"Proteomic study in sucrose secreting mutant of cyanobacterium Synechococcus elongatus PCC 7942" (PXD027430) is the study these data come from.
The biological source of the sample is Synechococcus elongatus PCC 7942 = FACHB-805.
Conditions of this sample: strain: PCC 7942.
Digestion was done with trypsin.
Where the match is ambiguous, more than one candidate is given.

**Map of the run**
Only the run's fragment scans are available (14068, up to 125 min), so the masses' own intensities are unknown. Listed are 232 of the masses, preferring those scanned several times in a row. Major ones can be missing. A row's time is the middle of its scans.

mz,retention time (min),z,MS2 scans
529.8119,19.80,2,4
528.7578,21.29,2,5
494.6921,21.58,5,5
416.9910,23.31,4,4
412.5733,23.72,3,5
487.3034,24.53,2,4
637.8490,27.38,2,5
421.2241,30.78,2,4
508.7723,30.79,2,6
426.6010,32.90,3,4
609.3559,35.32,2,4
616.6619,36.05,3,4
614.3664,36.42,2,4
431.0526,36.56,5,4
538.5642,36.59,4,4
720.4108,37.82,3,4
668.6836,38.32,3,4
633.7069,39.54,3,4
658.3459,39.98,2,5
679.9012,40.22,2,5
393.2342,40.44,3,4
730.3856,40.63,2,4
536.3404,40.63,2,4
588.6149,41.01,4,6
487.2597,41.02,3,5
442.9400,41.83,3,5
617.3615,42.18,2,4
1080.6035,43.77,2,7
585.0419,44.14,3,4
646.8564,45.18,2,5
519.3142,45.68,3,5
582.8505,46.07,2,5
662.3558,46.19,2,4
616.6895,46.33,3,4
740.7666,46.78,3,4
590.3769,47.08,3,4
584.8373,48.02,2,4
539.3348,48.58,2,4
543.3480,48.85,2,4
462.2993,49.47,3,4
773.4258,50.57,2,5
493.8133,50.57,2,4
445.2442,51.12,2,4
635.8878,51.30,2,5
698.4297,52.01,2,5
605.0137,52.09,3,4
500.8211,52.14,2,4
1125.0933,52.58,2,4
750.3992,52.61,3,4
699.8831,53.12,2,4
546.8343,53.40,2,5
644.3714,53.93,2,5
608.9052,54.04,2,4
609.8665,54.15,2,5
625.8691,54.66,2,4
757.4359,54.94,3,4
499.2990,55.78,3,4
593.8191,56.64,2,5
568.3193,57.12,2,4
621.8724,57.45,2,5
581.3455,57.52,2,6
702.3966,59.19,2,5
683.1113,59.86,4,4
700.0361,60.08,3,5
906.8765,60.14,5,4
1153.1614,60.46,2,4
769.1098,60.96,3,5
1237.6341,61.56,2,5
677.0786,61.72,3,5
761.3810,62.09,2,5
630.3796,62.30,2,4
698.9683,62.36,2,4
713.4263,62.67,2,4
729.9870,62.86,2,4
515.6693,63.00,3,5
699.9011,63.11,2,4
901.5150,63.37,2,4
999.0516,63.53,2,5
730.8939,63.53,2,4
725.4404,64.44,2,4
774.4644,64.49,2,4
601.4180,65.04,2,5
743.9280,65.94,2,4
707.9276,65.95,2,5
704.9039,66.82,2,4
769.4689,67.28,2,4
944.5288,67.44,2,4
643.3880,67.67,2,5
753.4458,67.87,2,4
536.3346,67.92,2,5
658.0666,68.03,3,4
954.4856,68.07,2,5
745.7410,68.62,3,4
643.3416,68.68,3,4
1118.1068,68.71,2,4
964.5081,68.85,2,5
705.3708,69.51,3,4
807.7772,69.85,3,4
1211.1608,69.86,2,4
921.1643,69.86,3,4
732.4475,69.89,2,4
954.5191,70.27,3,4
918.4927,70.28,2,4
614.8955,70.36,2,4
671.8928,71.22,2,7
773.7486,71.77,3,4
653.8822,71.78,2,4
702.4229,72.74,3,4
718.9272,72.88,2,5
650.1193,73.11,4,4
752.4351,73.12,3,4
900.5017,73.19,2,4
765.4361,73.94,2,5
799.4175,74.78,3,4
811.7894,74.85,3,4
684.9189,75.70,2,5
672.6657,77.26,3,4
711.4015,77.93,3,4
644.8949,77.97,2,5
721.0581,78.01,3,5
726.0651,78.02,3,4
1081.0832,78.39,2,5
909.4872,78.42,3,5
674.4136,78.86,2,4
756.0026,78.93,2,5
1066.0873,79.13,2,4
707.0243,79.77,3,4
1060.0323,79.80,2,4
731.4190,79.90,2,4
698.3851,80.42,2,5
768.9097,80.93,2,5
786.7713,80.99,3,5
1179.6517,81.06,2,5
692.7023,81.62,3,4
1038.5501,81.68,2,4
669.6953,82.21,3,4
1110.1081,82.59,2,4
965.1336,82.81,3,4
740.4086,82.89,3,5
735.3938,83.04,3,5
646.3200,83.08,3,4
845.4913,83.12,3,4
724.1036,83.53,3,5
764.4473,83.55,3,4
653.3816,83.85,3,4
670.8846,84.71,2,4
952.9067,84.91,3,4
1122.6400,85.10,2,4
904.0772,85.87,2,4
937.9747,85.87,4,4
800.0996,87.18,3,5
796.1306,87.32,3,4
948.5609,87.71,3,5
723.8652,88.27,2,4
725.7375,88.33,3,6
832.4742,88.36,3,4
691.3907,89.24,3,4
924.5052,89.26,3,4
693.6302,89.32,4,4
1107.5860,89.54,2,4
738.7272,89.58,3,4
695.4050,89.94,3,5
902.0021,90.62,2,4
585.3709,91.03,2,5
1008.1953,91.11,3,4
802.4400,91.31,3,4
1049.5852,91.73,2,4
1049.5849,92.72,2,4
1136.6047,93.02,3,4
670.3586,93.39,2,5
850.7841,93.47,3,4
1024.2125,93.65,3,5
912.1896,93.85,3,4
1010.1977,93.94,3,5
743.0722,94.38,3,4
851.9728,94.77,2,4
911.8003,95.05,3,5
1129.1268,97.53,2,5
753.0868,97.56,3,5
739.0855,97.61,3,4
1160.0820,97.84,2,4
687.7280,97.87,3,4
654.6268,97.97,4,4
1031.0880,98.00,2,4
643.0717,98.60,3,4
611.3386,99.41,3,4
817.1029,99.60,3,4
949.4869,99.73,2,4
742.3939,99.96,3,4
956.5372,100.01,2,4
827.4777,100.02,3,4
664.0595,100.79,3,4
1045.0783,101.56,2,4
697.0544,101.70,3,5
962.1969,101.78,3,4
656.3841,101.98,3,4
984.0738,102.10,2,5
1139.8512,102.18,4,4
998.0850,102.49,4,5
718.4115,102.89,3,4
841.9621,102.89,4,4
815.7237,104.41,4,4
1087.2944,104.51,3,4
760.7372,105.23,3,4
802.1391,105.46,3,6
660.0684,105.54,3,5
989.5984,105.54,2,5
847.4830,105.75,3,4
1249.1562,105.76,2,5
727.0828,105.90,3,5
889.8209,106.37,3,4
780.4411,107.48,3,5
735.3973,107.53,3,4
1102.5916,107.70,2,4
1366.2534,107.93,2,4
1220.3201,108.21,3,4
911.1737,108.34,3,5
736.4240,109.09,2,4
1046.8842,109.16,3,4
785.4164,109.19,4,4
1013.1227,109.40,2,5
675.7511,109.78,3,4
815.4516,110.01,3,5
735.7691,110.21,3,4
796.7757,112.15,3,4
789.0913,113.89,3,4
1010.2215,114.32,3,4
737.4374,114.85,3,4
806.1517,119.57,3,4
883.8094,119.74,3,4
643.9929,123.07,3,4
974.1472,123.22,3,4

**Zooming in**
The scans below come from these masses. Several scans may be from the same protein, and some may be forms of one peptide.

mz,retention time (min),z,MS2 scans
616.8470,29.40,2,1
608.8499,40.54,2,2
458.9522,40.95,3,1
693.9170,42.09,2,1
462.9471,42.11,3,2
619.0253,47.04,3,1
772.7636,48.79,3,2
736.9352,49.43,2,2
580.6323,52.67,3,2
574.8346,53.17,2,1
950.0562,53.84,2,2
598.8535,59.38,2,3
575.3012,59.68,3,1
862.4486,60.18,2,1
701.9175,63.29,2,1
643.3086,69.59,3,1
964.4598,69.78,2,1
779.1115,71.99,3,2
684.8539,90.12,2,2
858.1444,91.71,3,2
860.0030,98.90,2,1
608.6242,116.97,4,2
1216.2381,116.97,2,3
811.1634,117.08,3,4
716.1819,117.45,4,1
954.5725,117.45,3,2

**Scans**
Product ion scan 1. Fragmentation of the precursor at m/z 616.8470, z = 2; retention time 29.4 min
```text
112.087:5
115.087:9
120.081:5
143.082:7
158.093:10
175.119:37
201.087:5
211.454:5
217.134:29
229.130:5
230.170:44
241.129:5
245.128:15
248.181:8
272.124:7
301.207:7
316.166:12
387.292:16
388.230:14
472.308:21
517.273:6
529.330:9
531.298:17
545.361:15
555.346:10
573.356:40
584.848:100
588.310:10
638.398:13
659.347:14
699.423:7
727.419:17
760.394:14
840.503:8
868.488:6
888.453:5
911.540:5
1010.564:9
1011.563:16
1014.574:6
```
What each peak is: 175.119 -> y1, 301.207 -> b1, 531.298 -> b3, 727.419 -> b5, 840.503 -> b6, 911.540 -> b7, 158.093 -> y1-NH3, 245.128 -> y4-NH3^2+, 638.398 -> y6-CH4SO, 868.488 -> y8-CH4SO, 699.423 -> a5, 584.848 -> parent-CH4SO^2+, 112.087 -> imm R-NH3, 230.170 -> cleaved tag
Putative IDs:
1. (+229.16)-ATEPVLAM(+15.99)R [99%]

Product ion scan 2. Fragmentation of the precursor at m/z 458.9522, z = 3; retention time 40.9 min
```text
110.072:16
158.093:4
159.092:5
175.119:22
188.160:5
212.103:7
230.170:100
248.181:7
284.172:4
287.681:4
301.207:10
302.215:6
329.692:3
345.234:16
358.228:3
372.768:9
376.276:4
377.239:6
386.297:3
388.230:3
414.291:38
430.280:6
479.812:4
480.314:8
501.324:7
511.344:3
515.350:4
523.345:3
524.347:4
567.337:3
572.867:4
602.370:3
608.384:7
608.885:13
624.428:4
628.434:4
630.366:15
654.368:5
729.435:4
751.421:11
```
What each peak is: 175.119 -> y1, 430.280 -> y4, 567.337 -> y5, 284.172 -> y5^2+, 654.368 -> y6, 751.421 -> y7, 301.207 -> b1, 414.291 -> b2, 511.344 -> b3, 624.428 -> b4, 158.093 -> y1-NH3, 386.297 -> a2, 110.072 -> imm H, 230.170 -> cleaved tag
Putative IDs:
1. (+229.16)-ALPIPSHLAAR [99%]

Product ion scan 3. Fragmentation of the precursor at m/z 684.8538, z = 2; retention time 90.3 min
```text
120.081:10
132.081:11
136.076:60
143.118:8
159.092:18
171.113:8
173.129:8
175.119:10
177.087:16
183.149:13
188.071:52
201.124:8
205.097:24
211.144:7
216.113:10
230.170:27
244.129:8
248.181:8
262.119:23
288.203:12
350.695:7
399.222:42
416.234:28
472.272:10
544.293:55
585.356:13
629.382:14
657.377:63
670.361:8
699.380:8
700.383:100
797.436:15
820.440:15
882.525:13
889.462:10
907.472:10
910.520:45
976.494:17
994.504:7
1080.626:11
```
What each peak is: 205.097 -> y1, 262.119 -> y2, 416.234 -> b2, 544.293 -> b3, 657.377 -> b4, 820.440 -> b5, 907.472 -> b6, 994.504 -> b7, 889.462 -> b6-H2O, 976.494 -> b7-H2O, 629.382 -> a4, 136.076 -> imm Y, 159.092 -> imm W, 230.170 -> cleaved tag
Putative IDs:
1. (+229.16)-ADQLYSSLGW [99%]
Likely co-fragmented peptide: (+229.16)-QGGLDPLLGLSA (2+), giving 177.087 -> y2, 472.272 -> b3, 585.356 -> b4, 700.383 -> b5, 797.436 -> b6, 910.520 -> b7, 1080.626 -> b9

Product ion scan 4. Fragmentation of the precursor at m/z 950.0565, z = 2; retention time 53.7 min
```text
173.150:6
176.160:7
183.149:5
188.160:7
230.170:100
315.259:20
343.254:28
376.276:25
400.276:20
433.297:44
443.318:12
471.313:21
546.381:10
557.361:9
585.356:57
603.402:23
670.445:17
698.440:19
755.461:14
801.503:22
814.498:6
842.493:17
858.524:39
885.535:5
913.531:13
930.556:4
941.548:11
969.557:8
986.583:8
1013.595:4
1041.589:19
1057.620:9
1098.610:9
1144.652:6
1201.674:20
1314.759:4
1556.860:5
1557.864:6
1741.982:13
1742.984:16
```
What each peak is: 376.276 -> y1, 433.297 -> y2, 546.381 -> y3, 603.402 -> y4, 801.503 -> y6, 858.524 -> y7, 986.583 -> y8, 1057.620 -> y9, 1144.652 -> y10, 1201.674 -> y11, 1314.759 -> y12, 1556.860 -> y15, 343.254 -> b1, 400.276 -> b2, 471.313 -> b3, 585.356 -> b4, 698.440 -> b5, 755.461 -> b6, 842.493 -> b7, 913.531 -> b8, 1041.589 -> b9, 1098.610 -> b10, 969.557 -> y8-NH3, 315.259 -> a1, 443.318 -> a3, 557.361 -> a4, 670.445 -> a5, 814.498 -> a7, 885.535 -> a8, 1013.595 -> a9, 941.548 -> parent-NH3^2+, 230.170 -> cleaved tag, 1557.864 -> y15 13C
Putative IDs:
1. (+229.16)-LGANIGSAQGPTGLGK(+229.16) [99%]

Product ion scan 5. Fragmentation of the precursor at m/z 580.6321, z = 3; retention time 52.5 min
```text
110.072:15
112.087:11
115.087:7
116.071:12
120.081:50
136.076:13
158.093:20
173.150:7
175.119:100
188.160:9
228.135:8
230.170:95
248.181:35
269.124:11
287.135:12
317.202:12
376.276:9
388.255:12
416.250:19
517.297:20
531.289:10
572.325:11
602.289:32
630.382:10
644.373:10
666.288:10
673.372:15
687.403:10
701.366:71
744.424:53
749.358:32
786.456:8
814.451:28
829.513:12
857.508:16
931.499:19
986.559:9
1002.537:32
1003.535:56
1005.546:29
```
What each peak is: 175.119 -> y1, 666.288 -> y6, 317.202 -> b1, 572.325 -> b4, 701.366 -> b5, 814.451 -> b6, 158.093 -> y1-NH3, 602.289 -> y6-CH4SO, 749.358 -> y7-CH4SO, 673.372 -> a5, 786.456 -> a6, 112.087 -> imm R-NH3, 120.081 -> imm F, 230.170 -> cleaved tag
Putative IDs:
1. (+229.16)-SPTGEIIFGGETM(+15.99)R [90%]
Likely co-fragmented peptide: (+229.16)-WTIGGIER (2+), giving 517.297 -> b2, 531.289 -> y5, 630.382 -> b3, 644.373 -> y6, 687.403 -> b4, 744.424 -> b5, 857.508 -> b6

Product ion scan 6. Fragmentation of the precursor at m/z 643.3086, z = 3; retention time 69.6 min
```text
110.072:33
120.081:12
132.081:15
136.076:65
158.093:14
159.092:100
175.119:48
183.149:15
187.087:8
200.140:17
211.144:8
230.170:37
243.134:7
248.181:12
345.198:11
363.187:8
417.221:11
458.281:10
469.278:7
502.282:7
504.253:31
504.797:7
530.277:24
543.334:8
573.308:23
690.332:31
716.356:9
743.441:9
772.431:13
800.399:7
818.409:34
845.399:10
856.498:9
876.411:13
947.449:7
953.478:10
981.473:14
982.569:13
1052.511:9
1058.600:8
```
What each peak is: 175.119 -> y1, 417.221 -> y4, 504.253 -> y5, 690.332 -> y6, 876.411 -> y7, 947.449 -> y8, 345.198 -> b1, 458.281 -> b2, 573.308 -> b3, 818.409 -> b6, 981.473 -> b7, 1052.511 -> b8, 158.093 -> y1-NH3, 800.399 -> b6-H2O, 953.478 -> a7, 136.076 -> imm Y, 159.092 -> imm W, 230.170 -> cleaved tag
Putative IDs:
1. (+229.16)-DIDSTGYAWWSGNAR [99%]

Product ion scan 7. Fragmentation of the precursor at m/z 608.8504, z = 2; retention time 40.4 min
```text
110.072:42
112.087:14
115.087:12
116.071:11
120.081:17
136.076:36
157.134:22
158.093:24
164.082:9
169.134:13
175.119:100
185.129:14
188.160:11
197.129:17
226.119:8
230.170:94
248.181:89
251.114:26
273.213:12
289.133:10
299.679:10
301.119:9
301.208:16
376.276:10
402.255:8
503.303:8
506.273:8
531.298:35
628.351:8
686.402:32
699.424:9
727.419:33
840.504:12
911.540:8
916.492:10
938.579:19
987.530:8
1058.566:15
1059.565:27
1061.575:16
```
Compared with scan 1, the neutral mass is about 15.99 Da lighter. The peaks in common include that scan's b1, b3, b5, b6, b7 and y1.
What each peak is: 175.119 -> y1, 686.402 -> y6, 916.492 -> y8, 301.208 -> b1, 402.255 -> b2, 531.298 -> b3, 628.351 -> b4, 727.419 -> b5, 840.504 -> b6, 911.540 -> b7, 158.093 -> y1-NH3, 289.133 -> y2-NH3, 273.213 -> a1, 503.303 -> a3, 699.424 -> a5, 112.087 -> imm R-NH3, 230.170 -> cleaved tag
Putative IDs:
1. (+229.16)-ATEPVLAMR [99%]

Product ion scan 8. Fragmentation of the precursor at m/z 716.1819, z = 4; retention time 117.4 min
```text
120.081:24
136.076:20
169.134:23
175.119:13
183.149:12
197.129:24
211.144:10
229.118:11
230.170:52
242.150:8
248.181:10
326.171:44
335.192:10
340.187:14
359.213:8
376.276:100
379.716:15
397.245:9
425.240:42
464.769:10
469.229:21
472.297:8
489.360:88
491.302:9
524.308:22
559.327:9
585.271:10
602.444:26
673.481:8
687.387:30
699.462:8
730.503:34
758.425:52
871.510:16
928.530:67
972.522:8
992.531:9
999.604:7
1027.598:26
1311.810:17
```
What each peak is: 376.276 -> y1, 489.360 -> y2, 602.444 -> y3, 673.481 -> y4, 730.503 -> y5, 1311.810 -> y10, 359.213 -> b1, 472.297 -> b2, 559.327 -> b3, 687.387 -> b4, 758.425 -> b5, 871.510 -> b6, 928.530 -> b7, 1027.598 -> b8, 999.604 -> a8, 169.134 -> internal VP-CO, 183.149 -> internal PL-CO, 197.129 -> internal VP, 211.144 -> internal PL, 229.118 -> internal VE, 242.150 -> internal ALG, 326.171 -> internal PVE, 340.187 -> internal PLE, 425.240 -> internal VPVE, 469.229 -> internal PLEE, 524.308 -> internal PVEVV, 230.170 -> cleaved tag
Putative IDs:
1. (+229.16)-ELSQALGVPVEVVPLEELGAILK(+229.16) [99%]

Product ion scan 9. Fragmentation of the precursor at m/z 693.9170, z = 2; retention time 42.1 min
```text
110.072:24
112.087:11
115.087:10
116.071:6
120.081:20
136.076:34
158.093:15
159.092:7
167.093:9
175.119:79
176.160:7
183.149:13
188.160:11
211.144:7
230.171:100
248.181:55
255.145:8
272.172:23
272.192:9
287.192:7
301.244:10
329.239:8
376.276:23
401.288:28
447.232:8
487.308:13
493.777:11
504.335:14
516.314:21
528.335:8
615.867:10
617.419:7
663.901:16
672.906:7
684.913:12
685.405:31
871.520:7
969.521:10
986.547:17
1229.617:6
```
What each peak is: 175.119 -> y1, 401.288 -> y3, 516.314 -> y4, 329.239 -> b1, 487.308 -> b3, 871.520 -> b6, 986.547 -> b7, 493.777 -> b7^2+, 158.093 -> y1-NH3, 969.521 -> b7-NH3, 301.244 -> a1, 684.913 -> parent-H2O^2+, 685.405 -> parent-NH3^2+, 112.087 -> imm R-NH3, 230.171 -> cleaved tag
Putative IDs:
1. (+229.16)-VSAIRDDLIR [99%]

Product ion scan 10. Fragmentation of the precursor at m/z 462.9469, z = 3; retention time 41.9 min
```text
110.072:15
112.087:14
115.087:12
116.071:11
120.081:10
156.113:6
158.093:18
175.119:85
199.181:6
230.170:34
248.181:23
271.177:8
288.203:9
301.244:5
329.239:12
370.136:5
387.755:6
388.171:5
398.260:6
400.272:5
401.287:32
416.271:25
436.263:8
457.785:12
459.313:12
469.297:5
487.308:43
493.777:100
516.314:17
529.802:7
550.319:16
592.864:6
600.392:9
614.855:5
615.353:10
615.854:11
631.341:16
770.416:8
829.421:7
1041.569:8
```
The same neutral mass as scan 9, at another charge and at about the same time. The peaks in common include that scan's b1, b3, b7^2+, y1, y3 and y4.
What each peak is: 175.119 -> y1, 288.203 -> y2, 401.287 -> y3, 516.314 -> y4, 631.341 -> y5, 529.802 -> y9^2+, 329.239 -> b1, 416.271 -> b2, 487.308 -> b3, 600.392 -> b4, 436.263 -> b6^2+, 493.777 -> b7^2+, 550.319 -> b8^2+, 158.093 -> y1-NH3, 271.177 -> y2-NH3, 770.416 -> y6-NH3, 1041.569 -> y9-NH3, 398.260 -> b2-H2O, 469.297 -> b3-H2O, 301.244 -> a1, 459.313 -> a3, 112.087 -> imm R-NH3, 230.170 -> cleaved tag
Putative IDs:
1. (+229.16)-VSAIRDDLIR [99%]

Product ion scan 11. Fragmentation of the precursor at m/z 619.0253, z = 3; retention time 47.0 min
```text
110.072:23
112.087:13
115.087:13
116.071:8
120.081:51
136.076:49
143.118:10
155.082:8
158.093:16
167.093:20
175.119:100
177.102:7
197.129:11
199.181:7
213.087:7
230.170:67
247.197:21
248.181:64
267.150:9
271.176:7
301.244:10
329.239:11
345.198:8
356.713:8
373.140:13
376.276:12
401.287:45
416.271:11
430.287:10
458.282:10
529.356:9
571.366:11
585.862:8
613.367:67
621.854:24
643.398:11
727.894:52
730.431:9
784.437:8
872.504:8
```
What each peak is: 175.119 -> y1, 401.287 -> y3, 613.367 -> y5, 329.239 -> b1, 416.271 -> b2, 529.356 -> b3, 643.398 -> b4, 730.431 -> b5, 872.504 -> b7, 621.854 -> b10^2+, 727.894 -> b12^2+, 784.437 -> b13^2+, 158.093 -> y1-NH3, 271.176 -> y2-NH3, 301.244 -> a1, 213.087 -> internal DP, 112.087 -> imm R-NH3, 230.170 -> cleaved tag
Putative IDs:
1. (+229.16)-VSINSAAVRDPDLIR [99%]

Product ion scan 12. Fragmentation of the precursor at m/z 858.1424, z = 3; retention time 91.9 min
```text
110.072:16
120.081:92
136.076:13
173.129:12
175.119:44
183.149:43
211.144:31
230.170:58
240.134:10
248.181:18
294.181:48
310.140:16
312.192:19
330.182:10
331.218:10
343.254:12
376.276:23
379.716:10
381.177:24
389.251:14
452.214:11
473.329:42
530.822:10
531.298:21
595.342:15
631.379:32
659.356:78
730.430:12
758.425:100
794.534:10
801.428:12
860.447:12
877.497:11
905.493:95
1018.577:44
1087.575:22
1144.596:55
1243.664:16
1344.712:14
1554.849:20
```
What each peak is: 175.119 -> y1, 389.251 -> y3, 631.379 -> y5, 860.447 -> y7, 1087.575 -> y10, 1144.596 -> y11, 1243.664 -> y12, 1344.712 -> y13, 1554.849 -> y15, 331.218 -> b1, 531.298 -> b3, 659.356 -> b4, 758.425 -> b5, 905.493 -> b6, 1018.577 -> b7, 730.430 -> a5, 877.497 -> a6, 183.149 -> internal IP-CO, 211.144 -> internal IP, 294.181 -> internal PLT-H2O, 312.192 -> internal PLT, 120.081 -> imm F, 230.170 -> cleaved tag
Putative IDs:
1. (+229.16)-TAEQVFIPLTVGGGINDLETIR [99%]

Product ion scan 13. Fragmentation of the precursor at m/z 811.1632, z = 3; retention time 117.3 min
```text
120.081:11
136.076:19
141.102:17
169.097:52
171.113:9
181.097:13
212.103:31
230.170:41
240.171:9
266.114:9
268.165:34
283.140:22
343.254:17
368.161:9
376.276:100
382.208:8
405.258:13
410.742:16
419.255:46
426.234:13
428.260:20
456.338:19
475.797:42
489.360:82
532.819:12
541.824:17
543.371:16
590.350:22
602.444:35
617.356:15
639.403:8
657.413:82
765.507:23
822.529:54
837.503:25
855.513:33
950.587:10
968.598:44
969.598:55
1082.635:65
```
What each peak is: 376.276 -> y1, 489.360 -> y2, 602.444 -> y3, 765.507 -> y4, 822.529 -> y5, 969.598 -> y6, 343.254 -> b1, 456.338 -> b2, 543.371 -> b3, 657.413 -> b4, 855.513 -> b6, 968.598 -> b7, 1082.635 -> b8, 639.403 -> b4-H2O, 837.503 -> b6-H2O, 950.587 -> b7-H2O, 141.102 -> internal PA-CO, 169.097 -> internal PA, 171.113 -> internal AV, 212.103 -> internal NP, 268.165 -> internal PAV, 283.140 -> internal NPA, 368.161 -> internal FGY, 382.208 -> internal NPAV, 426.234 -> internal NPTL, 120.081 -> imm F, 136.076 -> imm Y, 230.170 -> cleaved tag
Putative IDs:
1. (+229.16)-IISNPTLNPAVIFGYLLK(+229.16) [99%]

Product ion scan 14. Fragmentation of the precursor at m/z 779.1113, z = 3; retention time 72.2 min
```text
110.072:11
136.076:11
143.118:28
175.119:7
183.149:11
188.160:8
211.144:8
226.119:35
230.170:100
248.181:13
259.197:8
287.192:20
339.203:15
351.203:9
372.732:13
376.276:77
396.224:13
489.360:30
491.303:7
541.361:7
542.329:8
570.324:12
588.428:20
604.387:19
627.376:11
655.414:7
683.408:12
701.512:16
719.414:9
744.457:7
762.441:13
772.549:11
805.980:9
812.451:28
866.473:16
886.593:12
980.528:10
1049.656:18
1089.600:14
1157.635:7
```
What each peak is: 376.276 -> y1, 491.303 -> y2, 604.387 -> y3, 719.414 -> y4, 1157.635 -> y9, 762.441 -> y12^2+, 287.192 -> b1, 570.324 -> b3, 683.408 -> b4, 812.451 -> b5, 866.473 -> b14^2+, 980.528 -> b16^2+, 351.203 -> y4-H2O^2+, 259.197 -> a1, 542.329 -> a3, 655.414 -> a4, 230.170 -> cleaved tag
Putative IDs:
1. (+229.16)-GPWLEPLRGPNGLDLDK(+229.16) [99%]

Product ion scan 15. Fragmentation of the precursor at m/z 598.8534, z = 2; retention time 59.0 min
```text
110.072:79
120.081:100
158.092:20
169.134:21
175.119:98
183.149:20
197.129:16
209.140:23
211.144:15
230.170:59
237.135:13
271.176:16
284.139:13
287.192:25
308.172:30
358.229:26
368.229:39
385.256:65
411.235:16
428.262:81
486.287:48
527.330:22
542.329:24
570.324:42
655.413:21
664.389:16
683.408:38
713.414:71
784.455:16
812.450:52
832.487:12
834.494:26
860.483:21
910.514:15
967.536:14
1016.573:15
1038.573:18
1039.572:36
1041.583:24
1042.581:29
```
Relative to scan 14, this peptide measures about 1138.62 Da lighter. The peaks in common include scan 14's b1, b3, b4 and b5.
What each peak is: 175.119 -> y1, 385.256 -> y3, 910.514 -> y7, 287.192 -> b1, 570.324 -> b3, 683.408 -> b4, 812.450 -> b5, 158.092 -> y1-NH3, 271.176 -> y2-NH3, 368.229 -> y3-NH3, 542.329 -> a3, 655.413 -> a4, 784.455 -> a5, 230.170 -> cleaved tag
Putative IDs:
1. (+229.16)-GPWLEPLR [99%]
Likely co-fragmented peptide: (+229.16)-QAGLNFVGLHVPVGR (3+), giving 428.262 -> y4, 486.287 -> b3, 527.330 -> y5, 664.389 -> y6, 713.414 -> b5, 834.494 -> y8, 860.483 -> b6, 1016.573 -> b8

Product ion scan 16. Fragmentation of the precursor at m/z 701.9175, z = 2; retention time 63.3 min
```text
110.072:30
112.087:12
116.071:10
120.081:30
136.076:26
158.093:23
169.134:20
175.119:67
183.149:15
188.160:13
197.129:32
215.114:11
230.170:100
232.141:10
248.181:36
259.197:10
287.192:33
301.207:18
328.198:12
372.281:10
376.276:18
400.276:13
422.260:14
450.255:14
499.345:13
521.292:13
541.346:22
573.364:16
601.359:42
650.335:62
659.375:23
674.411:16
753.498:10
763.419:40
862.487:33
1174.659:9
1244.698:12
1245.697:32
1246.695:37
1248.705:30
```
What each peak is: 175.119 -> y1, 232.141 -> y2, 541.346 -> y5, 753.498 -> y7, 287.192 -> b1, 450.255 -> b2, 521.292 -> b3, 650.335 -> b4, 763.419 -> b5, 862.487 -> b6, 158.093 -> y1-NH3, 215.114 -> y2-NH3, 328.198 -> y3-NH3, 259.197 -> a1, 422.260 -> a2, 169.134 -> internal VP-CO, 197.129 -> internal VP, 112.087 -> imm R-NH3, 136.076 -> imm Y, 230.170 -> cleaved tag
Putative IDs:
1. (+229.16)-GYAEIVPVIGR [99%]

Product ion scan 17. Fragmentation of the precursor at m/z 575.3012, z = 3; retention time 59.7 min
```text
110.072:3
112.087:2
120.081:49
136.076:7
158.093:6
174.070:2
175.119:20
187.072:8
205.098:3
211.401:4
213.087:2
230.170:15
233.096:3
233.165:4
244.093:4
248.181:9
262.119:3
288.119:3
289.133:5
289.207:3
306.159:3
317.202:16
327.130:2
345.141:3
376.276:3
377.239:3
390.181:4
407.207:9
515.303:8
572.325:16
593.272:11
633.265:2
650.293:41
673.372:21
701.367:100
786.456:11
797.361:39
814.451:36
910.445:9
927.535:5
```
Relative to scan 5, this peptide measures about 15.99 Da lighter. The peaks in common include that scan's b1, b4, b5, b6 and y1. Moved by the same mass: that scan's y6 to 650.293.
What each peak is: 175.119 -> y1, 306.159 -> y2, 407.207 -> y3, 593.272 -> y5, 650.293 -> y6, 797.361 -> y7, 910.445 -> y8, 317.202 -> b1, 515.303 -> b3, 572.325 -> b4, 701.367 -> b5, 814.451 -> b6, 927.535 -> b7, 158.093 -> y1-NH3, 289.133 -> y2-NH3, 390.181 -> y3-NH3, 633.265 -> y6-NH3, 289.207 -> a1, 673.372 -> a5, 786.456 -> a6, 187.072 -> internal GE, 205.098 -> internal FG, 233.096 -> internal TM, 244.093 -> internal GGE, 262.119 -> internal FGG, 288.119 -> internal TGE, 345.141 -> internal GGET, 112.087 -> imm R-NH3, 120.081 -> imm F, 230.170 -> cleaved tag
Putative IDs:
1. (+229.16)-SPTGEIIFGGETMR [99%]

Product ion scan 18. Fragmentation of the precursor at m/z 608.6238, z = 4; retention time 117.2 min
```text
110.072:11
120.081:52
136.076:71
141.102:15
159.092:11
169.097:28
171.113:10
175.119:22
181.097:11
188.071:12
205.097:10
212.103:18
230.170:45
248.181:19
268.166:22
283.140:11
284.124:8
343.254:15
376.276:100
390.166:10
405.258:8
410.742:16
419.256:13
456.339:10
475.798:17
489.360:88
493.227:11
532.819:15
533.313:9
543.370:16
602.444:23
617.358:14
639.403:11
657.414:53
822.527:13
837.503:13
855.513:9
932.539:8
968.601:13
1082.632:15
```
The same neutral mass as scan 13, in a different charge state and at about the same time. Shared peaks include scan 13's b4, b6, b7, b8, y1, y2, y3 and y5.
What each peak is: 376.276 -> y1, 489.360 -> y2, 602.444 -> y3, 822.527 -> y5, 343.254 -> b1, 456.339 -> b2, 543.370 -> b3, 657.414 -> b4, 855.513 -> b6, 968.601 -> b7, 1082.632 -> b8, 639.403 -> b4-H2O, 837.503 -> b6-H2O, 141.102 -> internal PA-CO, 169.097 -> internal PA, 171.113 -> internal AV, 205.097 -> internal FG, 212.103 -> internal NP, 268.166 -> internal PAV, 283.140 -> internal NPA, 120.081 -> imm F, 136.076 -> imm Y, 230.170 -> cleaved tag
Putative IDs:
1. (+229.16)-IISNPTLNPAVIFGYLLK(+229.16) [99%]

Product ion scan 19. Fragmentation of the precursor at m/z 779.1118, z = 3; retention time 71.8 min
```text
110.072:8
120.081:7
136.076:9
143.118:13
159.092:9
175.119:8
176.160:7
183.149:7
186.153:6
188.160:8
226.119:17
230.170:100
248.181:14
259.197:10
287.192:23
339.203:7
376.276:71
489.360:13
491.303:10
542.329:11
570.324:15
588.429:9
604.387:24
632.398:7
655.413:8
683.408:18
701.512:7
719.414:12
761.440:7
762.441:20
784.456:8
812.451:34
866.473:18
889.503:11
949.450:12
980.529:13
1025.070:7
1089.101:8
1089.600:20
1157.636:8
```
The same precursor as scan 14 and at about the same time. The peaks in common include that scan's b14^2+, b16^2+, y1, y2, y3, y4, y9 and y12^2+.
What each peak is: 376.276 -> y1, 491.303 -> y2, 604.387 -> y3, 719.414 -> y4, 1157.636 -> y9, 762.441 -> y12^2+, 1025.070 -> y16^2+, 287.192 -> b1, 570.324 -> b3, 683.408 -> b4, 812.451 -> b5, 866.473 -> b14^2+, 980.529 -> b16^2+, 259.197 -> a1, 542.329 -> a3, 655.413 -> a4, 784.456 -> a5, 159.092 -> imm W, 230.170 -> cleaved tag
Putative IDs:
1. (+229.16)-GPWLEPLRGPNGLDLDK(+229.16) [99%]

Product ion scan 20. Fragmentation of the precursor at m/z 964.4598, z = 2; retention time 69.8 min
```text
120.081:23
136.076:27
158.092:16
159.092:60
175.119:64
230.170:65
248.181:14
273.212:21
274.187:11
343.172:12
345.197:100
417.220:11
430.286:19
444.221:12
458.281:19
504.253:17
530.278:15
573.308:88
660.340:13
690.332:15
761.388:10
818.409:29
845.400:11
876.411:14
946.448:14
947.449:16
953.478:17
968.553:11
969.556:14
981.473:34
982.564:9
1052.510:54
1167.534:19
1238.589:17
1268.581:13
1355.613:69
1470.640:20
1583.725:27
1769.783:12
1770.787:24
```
Same neutral mass as scan 6, in a different charge state and at about the same time. Recurring here: that scan's b7, b8, y1, y4, y5, y6, y7 and y8.
What each peak is: 175.119 -> y1, 417.220 -> y4, 504.253 -> y5, 690.332 -> y6, 876.411 -> y7, 947.449 -> y8, 1167.534 -> y10, 1268.581 -> y11, 1355.613 -> y12, 1470.640 -> y13, 1583.725 -> y14, 345.197 -> b1, 458.281 -> b2, 573.308 -> b3, 660.340 -> b4, 761.388 -> b5, 818.409 -> b6, 981.473 -> b7, 1052.510 -> b8, 1238.589 -> b9, 158.092 -> y1-NH3, 343.172 -> y3-NH3, 430.286 -> a2, 953.478 -> a7, 136.076 -> imm Y, 159.092 -> imm W, 230.170 -> cleaved tag
Putative IDs:
1. (+229.16)-DIDSTGYAWWSGNAR [99%]

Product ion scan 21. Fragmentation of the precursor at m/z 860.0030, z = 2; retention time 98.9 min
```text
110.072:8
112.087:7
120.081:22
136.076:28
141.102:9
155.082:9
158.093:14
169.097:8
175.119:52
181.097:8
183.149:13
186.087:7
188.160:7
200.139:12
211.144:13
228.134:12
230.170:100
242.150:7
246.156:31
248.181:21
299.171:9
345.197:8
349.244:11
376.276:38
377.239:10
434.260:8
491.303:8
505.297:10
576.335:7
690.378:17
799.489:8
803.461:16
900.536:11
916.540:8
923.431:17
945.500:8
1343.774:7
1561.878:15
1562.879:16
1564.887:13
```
What each peak is: 175.119 -> y1, 246.156 -> y2, 377.239 -> b1, 434.260 -> b2, 505.297 -> b3, 576.335 -> b4, 690.378 -> b5, 803.461 -> b6, 916.540 -> b7, 158.093 -> y1-NH3, 349.244 -> a1, 299.171 -> internal ANL, 112.087 -> imm R-NH3, 120.081 -> imm F, 230.170 -> cleaved tag
Putative IDs:
1. (+229.16)-FGAANLLTTILEAR [99%]

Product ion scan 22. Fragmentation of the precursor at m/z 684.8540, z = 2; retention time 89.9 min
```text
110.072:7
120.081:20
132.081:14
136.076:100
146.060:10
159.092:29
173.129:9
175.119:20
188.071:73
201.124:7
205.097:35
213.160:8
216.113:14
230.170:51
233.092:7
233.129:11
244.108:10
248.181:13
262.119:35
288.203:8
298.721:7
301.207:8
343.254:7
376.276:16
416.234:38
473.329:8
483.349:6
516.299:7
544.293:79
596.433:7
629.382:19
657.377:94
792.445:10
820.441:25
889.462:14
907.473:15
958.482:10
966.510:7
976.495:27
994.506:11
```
The same precursor as scan 3 and at about the same time. Recurring here: scan 3's b2, b3, b4, b5, b6, b7, y1 and y2.
What each peak is: 205.097 -> y1, 262.119 -> y2, 301.207 -> b1, 416.234 -> b2, 544.293 -> b3, 657.377 -> b4, 820.441 -> b5, 907.473 -> b6, 994.506 -> b7, 244.108 -> y2-H2O, 889.462 -> b6-H2O, 976.495 -> b7-H2O, 516.299 -> a3, 629.382 -> a4, 792.445 -> a5, 966.510 -> a7, 173.129 -> internal SL-CO, 201.124 -> internal SL, 136.076 -> imm Y, 159.092 -> imm W, 230.170 -> cleaved tag
Putative IDs:
1. (+229.16)-ADQLYSSLGW [99%]

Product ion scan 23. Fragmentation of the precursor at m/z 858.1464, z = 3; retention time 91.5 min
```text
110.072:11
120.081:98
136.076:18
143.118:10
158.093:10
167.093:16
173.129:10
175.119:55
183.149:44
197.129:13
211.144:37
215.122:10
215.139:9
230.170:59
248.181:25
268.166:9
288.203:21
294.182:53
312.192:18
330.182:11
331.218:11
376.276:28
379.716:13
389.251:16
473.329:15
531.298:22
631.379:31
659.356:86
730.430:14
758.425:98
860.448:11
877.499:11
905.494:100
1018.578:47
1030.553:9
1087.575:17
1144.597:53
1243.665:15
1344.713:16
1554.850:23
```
The same precursor as scan 12 and at about the same time. Shared peaks include scan 12's y3, y5, y7, y10, y11, y12, y13 and y15.
What each peak is: 175.119 -> y1, 288.203 -> y2, 389.251 -> y3, 631.379 -> y5, 860.448 -> y7, 1030.553 -> y9, 1087.575 -> y10, 1144.597 -> y11, 1243.665 -> y12, 1344.713 -> y13, 1554.850 -> y15, 331.218 -> b1, 531.298 -> b3, 659.356 -> b4, 758.425 -> b5, 905.494 -> b6, 1018.578 -> b7, 158.093 -> y1-NH3, 730.430 -> a5, 877.499 -> a6, 183.149 -> internal IP-CO, 197.129 -> internal LT-H2O, 211.144 -> internal IP, 215.139 -> internal LT, 294.182 -> internal PLT-H2O, 312.192 -> internal PLT, 120.081 -> imm F, 230.170 -> cleaved tag
Putative IDs:
1. (+229.16)-TAEQVFIPLTVGGGINDLETIR [99%]

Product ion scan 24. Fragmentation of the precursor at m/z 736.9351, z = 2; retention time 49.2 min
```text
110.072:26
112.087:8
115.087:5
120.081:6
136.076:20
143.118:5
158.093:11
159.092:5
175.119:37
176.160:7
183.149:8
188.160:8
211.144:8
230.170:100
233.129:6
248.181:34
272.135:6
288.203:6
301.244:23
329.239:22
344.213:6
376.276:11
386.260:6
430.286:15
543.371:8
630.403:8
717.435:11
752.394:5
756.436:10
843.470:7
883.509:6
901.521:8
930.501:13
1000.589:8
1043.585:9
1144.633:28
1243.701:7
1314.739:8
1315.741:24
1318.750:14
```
What each peak is: 175.119 -> y1, 756.436 -> y8, 843.470 -> y9, 930.501 -> y10, 1043.585 -> y11, 1144.633 -> y12, 329.239 -> b1, 430.286 -> b2, 543.371 -> b3, 630.403 -> b4, 717.435 -> b5, 901.521 -> b7, 1000.589 -> b8, 158.093 -> y1-NH3, 272.135 -> y3-NH3, 883.509 -> b7-H2O, 301.244 -> a1, 112.087 -> imm R-NH3, 230.170 -> cleaved tag
Putative IDs:
1. (+229.16)-VTLSSPSVIAGGR [99%]

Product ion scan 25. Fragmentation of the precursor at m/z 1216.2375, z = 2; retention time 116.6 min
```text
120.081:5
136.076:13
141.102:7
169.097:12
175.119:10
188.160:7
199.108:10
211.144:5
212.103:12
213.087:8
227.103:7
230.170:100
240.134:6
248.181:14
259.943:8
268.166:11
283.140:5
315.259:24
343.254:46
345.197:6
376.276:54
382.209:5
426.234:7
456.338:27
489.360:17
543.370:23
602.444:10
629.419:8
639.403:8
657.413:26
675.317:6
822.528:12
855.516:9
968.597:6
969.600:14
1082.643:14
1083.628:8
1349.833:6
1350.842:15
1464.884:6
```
The same neutral mass as scan 18, at another charge. Shared peaks include scan 18's b4, b6, b7, b8, y1, y2, y3 and y5.
What each peak is: 376.276 -> y1, 489.360 -> y2, 602.444 -> y3, 822.528 -> y5, 969.600 -> y6, 1349.833 -> y10, 343.254 -> b1, 456.338 -> b2, 543.370 -> b3, 657.413 -> b4, 855.516 -> b6, 968.597 -> b7, 1082.643 -> b8, 639.403 -> b4-H2O, 315.259 -> a1, 629.419 -> a4, 141.102 -> internal PA-CO, 169.097 -> internal PA, 199.108 -> internal PT, 212.103 -> internal NP, 268.166 -> internal PAV, 283.140 -> internal NPA, 382.209 -> internal NPAV, 426.234 -> internal NPTL, 120.081 -> imm F, 136.076 -> imm Y, 230.170 -> cleaved tag
Putative IDs:
1. (+229.16)-IISNPTLNPAVIFGYLLK(+229.16) [99%]

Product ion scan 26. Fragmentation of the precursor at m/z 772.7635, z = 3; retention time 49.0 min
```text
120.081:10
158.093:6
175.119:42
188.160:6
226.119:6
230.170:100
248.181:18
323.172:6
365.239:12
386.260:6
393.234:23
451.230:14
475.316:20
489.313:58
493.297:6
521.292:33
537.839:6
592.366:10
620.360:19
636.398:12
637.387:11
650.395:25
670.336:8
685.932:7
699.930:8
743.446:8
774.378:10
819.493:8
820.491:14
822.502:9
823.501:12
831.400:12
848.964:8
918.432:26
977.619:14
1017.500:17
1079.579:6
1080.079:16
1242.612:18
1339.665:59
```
What each peak is: 175.119 -> y1, 451.230 -> y3, 226.119 -> y3^2+, 774.378 -> y6, 831.400 -> y7, 918.432 -> y8, 1017.500 -> y9, 1242.612 -> y11, 1339.665 -> y12, 670.336 -> y12^2+, 848.964 -> y13^2+, 393.234 -> b1, 521.292 -> b2, 620.360 -> b3, 977.619 -> b4, 489.313 -> b4^2+, 537.839 -> b5^2+, 650.395 -> b7^2+, 699.930 -> b8^2+, 743.446 -> b9^2+, 158.093 -> y1-NH3, 365.239 -> a1, 493.297 -> a2, 592.366 -> a3, 323.172 -> internal PPQ, 120.081 -> imm F, 230.170 -> cleaved tag
Putative IDs:
1. (+229.16)-YQVK(+229.16)PPQVSGPPEFER [99%]

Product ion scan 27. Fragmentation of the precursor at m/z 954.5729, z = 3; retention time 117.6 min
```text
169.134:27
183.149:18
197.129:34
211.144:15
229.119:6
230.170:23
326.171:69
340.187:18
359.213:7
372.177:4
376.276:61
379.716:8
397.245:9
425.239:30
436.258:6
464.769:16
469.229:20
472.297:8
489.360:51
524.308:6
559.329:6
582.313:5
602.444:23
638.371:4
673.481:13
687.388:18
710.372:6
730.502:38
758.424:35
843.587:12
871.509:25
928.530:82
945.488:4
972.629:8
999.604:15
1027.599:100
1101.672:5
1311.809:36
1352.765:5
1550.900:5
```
Same neutral mass as scan 8, in a different charge state and at about the same time. The peaks in common include scan 8's b7, b8, y1, y2, y3, y4, y5 and y10.
What each peak is: 376.276 -> y1, 489.360 -> y2, 602.444 -> y3, 673.481 -> y4, 730.502 -> y5, 843.587 -> y6, 972.629 -> y7, 1101.672 -> y8, 1311.809 -> y10, 359.213 -> b1, 472.297 -> b2, 559.329 -> b3, 687.388 -> b4, 758.424 -> b5, 871.509 -> b6, 928.530 -> b7, 1027.599 -> b8, 1352.765 -> b11, 1550.900 -> b13, 999.604 -> a8, 169.134 -> internal VP-CO, 183.149 -> internal PL-CO, 197.129 -> internal VP, 211.144 -> internal PL, 229.119 -> internal VE, 326.171 -> internal PVE, 340.187 -> internal PLE, 372.177 -> internal LEE, 425.239 -> internal VPVE, 469.229 -> internal PLEE, 524.308 -> internal PVEVV, 582.313 -> internal PLEEL, 230.170 -> cleaved tag
Putative IDs:
1. (+229.16)-ELSQALGVPVEVVPLEELGAILK(+229.16) [99%]

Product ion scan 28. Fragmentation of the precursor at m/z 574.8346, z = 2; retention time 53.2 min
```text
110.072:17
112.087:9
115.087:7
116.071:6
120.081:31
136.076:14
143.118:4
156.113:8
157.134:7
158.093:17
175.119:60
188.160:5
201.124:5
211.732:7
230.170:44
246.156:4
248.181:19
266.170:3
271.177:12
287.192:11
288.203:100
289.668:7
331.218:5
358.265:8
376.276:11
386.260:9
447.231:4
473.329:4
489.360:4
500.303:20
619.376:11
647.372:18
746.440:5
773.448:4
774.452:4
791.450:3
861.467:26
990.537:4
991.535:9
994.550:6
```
What each peak is: 175.119 -> y1, 288.203 -> y2, 287.192 -> b1, 386.260 -> b2, 500.303 -> b3, 647.372 -> b4, 746.440 -> b5, 861.467 -> b6, 158.093 -> y1-NH3, 271.177 -> y2-NH3, 358.265 -> a2, 619.376 -> a4, 112.087 -> imm R-NH3, 120.081 -> imm F, 230.170 -> cleaved tag
Putative IDs:
1. (+229.16)-GVNFVDLR [99%]

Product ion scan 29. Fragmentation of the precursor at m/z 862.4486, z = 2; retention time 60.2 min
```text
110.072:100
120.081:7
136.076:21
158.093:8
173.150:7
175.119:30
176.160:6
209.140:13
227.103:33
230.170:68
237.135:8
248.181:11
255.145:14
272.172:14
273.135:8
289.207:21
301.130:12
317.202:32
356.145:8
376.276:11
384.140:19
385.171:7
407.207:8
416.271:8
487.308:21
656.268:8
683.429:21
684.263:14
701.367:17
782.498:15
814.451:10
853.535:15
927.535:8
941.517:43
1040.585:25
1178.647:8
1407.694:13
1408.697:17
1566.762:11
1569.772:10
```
The same neutral mass as scan 17, in a different charge state and at about the same time. Shared peaks include that scan's b1, b5, b6, b7, y1 and y3.
What each peak is: 175.119 -> y1, 407.207 -> y3, 1407.694 -> y13, 317.202 -> b1, 701.367 -> b5, 814.451 -> b6, 927.535 -> b7, 158.093 -> y1-NH3, 289.207 -> a1, 487.308 -> a3, 385.171 -> internal PTGE, 120.081 -> imm F, 230.170 -> cleaved tag, 1408.697 -> y13 13C
Putative IDs:
1. (+229.16)-SPTGEIIFGGETMR [90%]

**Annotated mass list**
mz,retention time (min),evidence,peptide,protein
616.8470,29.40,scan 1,(+229.16)-ATEPVLAM(+15.99)R,psbC
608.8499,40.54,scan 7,(+229.16)-ATEPVLAMR,psbC
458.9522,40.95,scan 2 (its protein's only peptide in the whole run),(+229.16)-ALPIPSHLAAR,ATPase (Q31PP2) (rests on one peptide)
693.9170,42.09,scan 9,(+229.16)-VSAIRDDLIR,"Transcriptional regulator, GntR family (Q31S47)"
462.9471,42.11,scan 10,(+229.16)-VSAIRDDLIR,"Transcriptional regulator, GntR family (Q31S47)"
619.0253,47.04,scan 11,(+229.16)-VSINSAAVRDPDLIR,hisF
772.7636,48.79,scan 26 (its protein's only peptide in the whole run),(+229.16)-YQVK(+229.16)PPQVSGPPEFER,MAPEG family protein (Q31R66) (rests on one peptide)
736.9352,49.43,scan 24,(+229.16)-VTLSSPSVIAGGR,psbC
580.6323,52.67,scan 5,(+229.16)-SPTGEIIFGGETM(+15.99)R,psbC
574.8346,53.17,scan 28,(+229.16)-GVNFVDLR,hisF
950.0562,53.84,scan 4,(+229.16)-LGANIGSAQGPTGLGK(+229.16),psbC
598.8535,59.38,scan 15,(+229.16)-GPWLEPLR,psbC
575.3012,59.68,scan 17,(+229.16)-SPTGEIIFGGETMR,psbC
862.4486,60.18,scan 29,(+229.16)-SPTGEIIFGGETMR,psbC
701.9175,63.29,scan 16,(+229.16)-GYAEIVPVIGR,cpcS
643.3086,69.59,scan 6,(+229.16)-DIDSTGYAWWSGNAR,psbC
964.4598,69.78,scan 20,(+229.16)-DIDSTGYAWWSGNAR,psbC
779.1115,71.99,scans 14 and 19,(+229.16)-GPWLEPLRGPNGLDLDK(+229.16),psbC
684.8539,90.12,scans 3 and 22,(+229.16)-ADQLYSSLGW,cpcS
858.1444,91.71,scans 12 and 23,(+229.16)-TAEQVFIPLTVGGGINDLETIR,hisF
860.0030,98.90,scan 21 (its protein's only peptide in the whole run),(+229.16)-FGAANLLTTILEAR,DUF1611 domain-containing protein (Q31KL7) (rests on one peptide)
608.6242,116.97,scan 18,(+229.16)-IISNPTLNPAVIFGYLLK(+229.16),psbC
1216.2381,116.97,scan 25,(+229.16)-IISNPTLNPAVIFGYLLK(+229.16),psbC
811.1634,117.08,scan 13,(+229.16)-IISNPTLNPAVIFGYLLK(+229.16),psbC
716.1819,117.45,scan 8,(+229.16)-ELSQALGVPVEVVPLEELGAILK(+229.16),"Transcriptional regulator, GntR family (Q31S47)"
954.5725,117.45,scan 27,(+229.16)-ELSQALGVPVEVVPLEELGAILK(+229.16),"Transcriptional regulator, GntR family (Q31S47)"

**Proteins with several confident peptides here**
- Scans 1, 4, 5, 6, 7, 13, 14, 15, 17, 18, 19, 20, 24, 25 and 29: 8 peptides of Photosystem II CP43 reaction center protein (psbC, P11004). These scans cover residues 2-29, 186-203, 312-327, 332-345, 351-367 and 450-458 of its 461 residues.
- Scans 3, 16 and 22: 2 peptides of Chromophore lyase CpcS/CpeS (cpcS, Q31LK8). These scans cover residues 107-117 and 184-193 of its 193 residues.
- Scans 8, 9, 10 and 27: 2 peptides of Transcriptional regulator, GntR family (Synpcc7942_0090, Q31S47). These scans cover residues 156-178 and 292-301 of its 327 residues.
- Scans 11, 12, 23 and 28: 3 peptides of Imidazole glycerol phosphate synthase subunit HisF (hisF, Q31LF2). These scans cover residues 20-27, 69-90 and 100-114 of its 255 residues.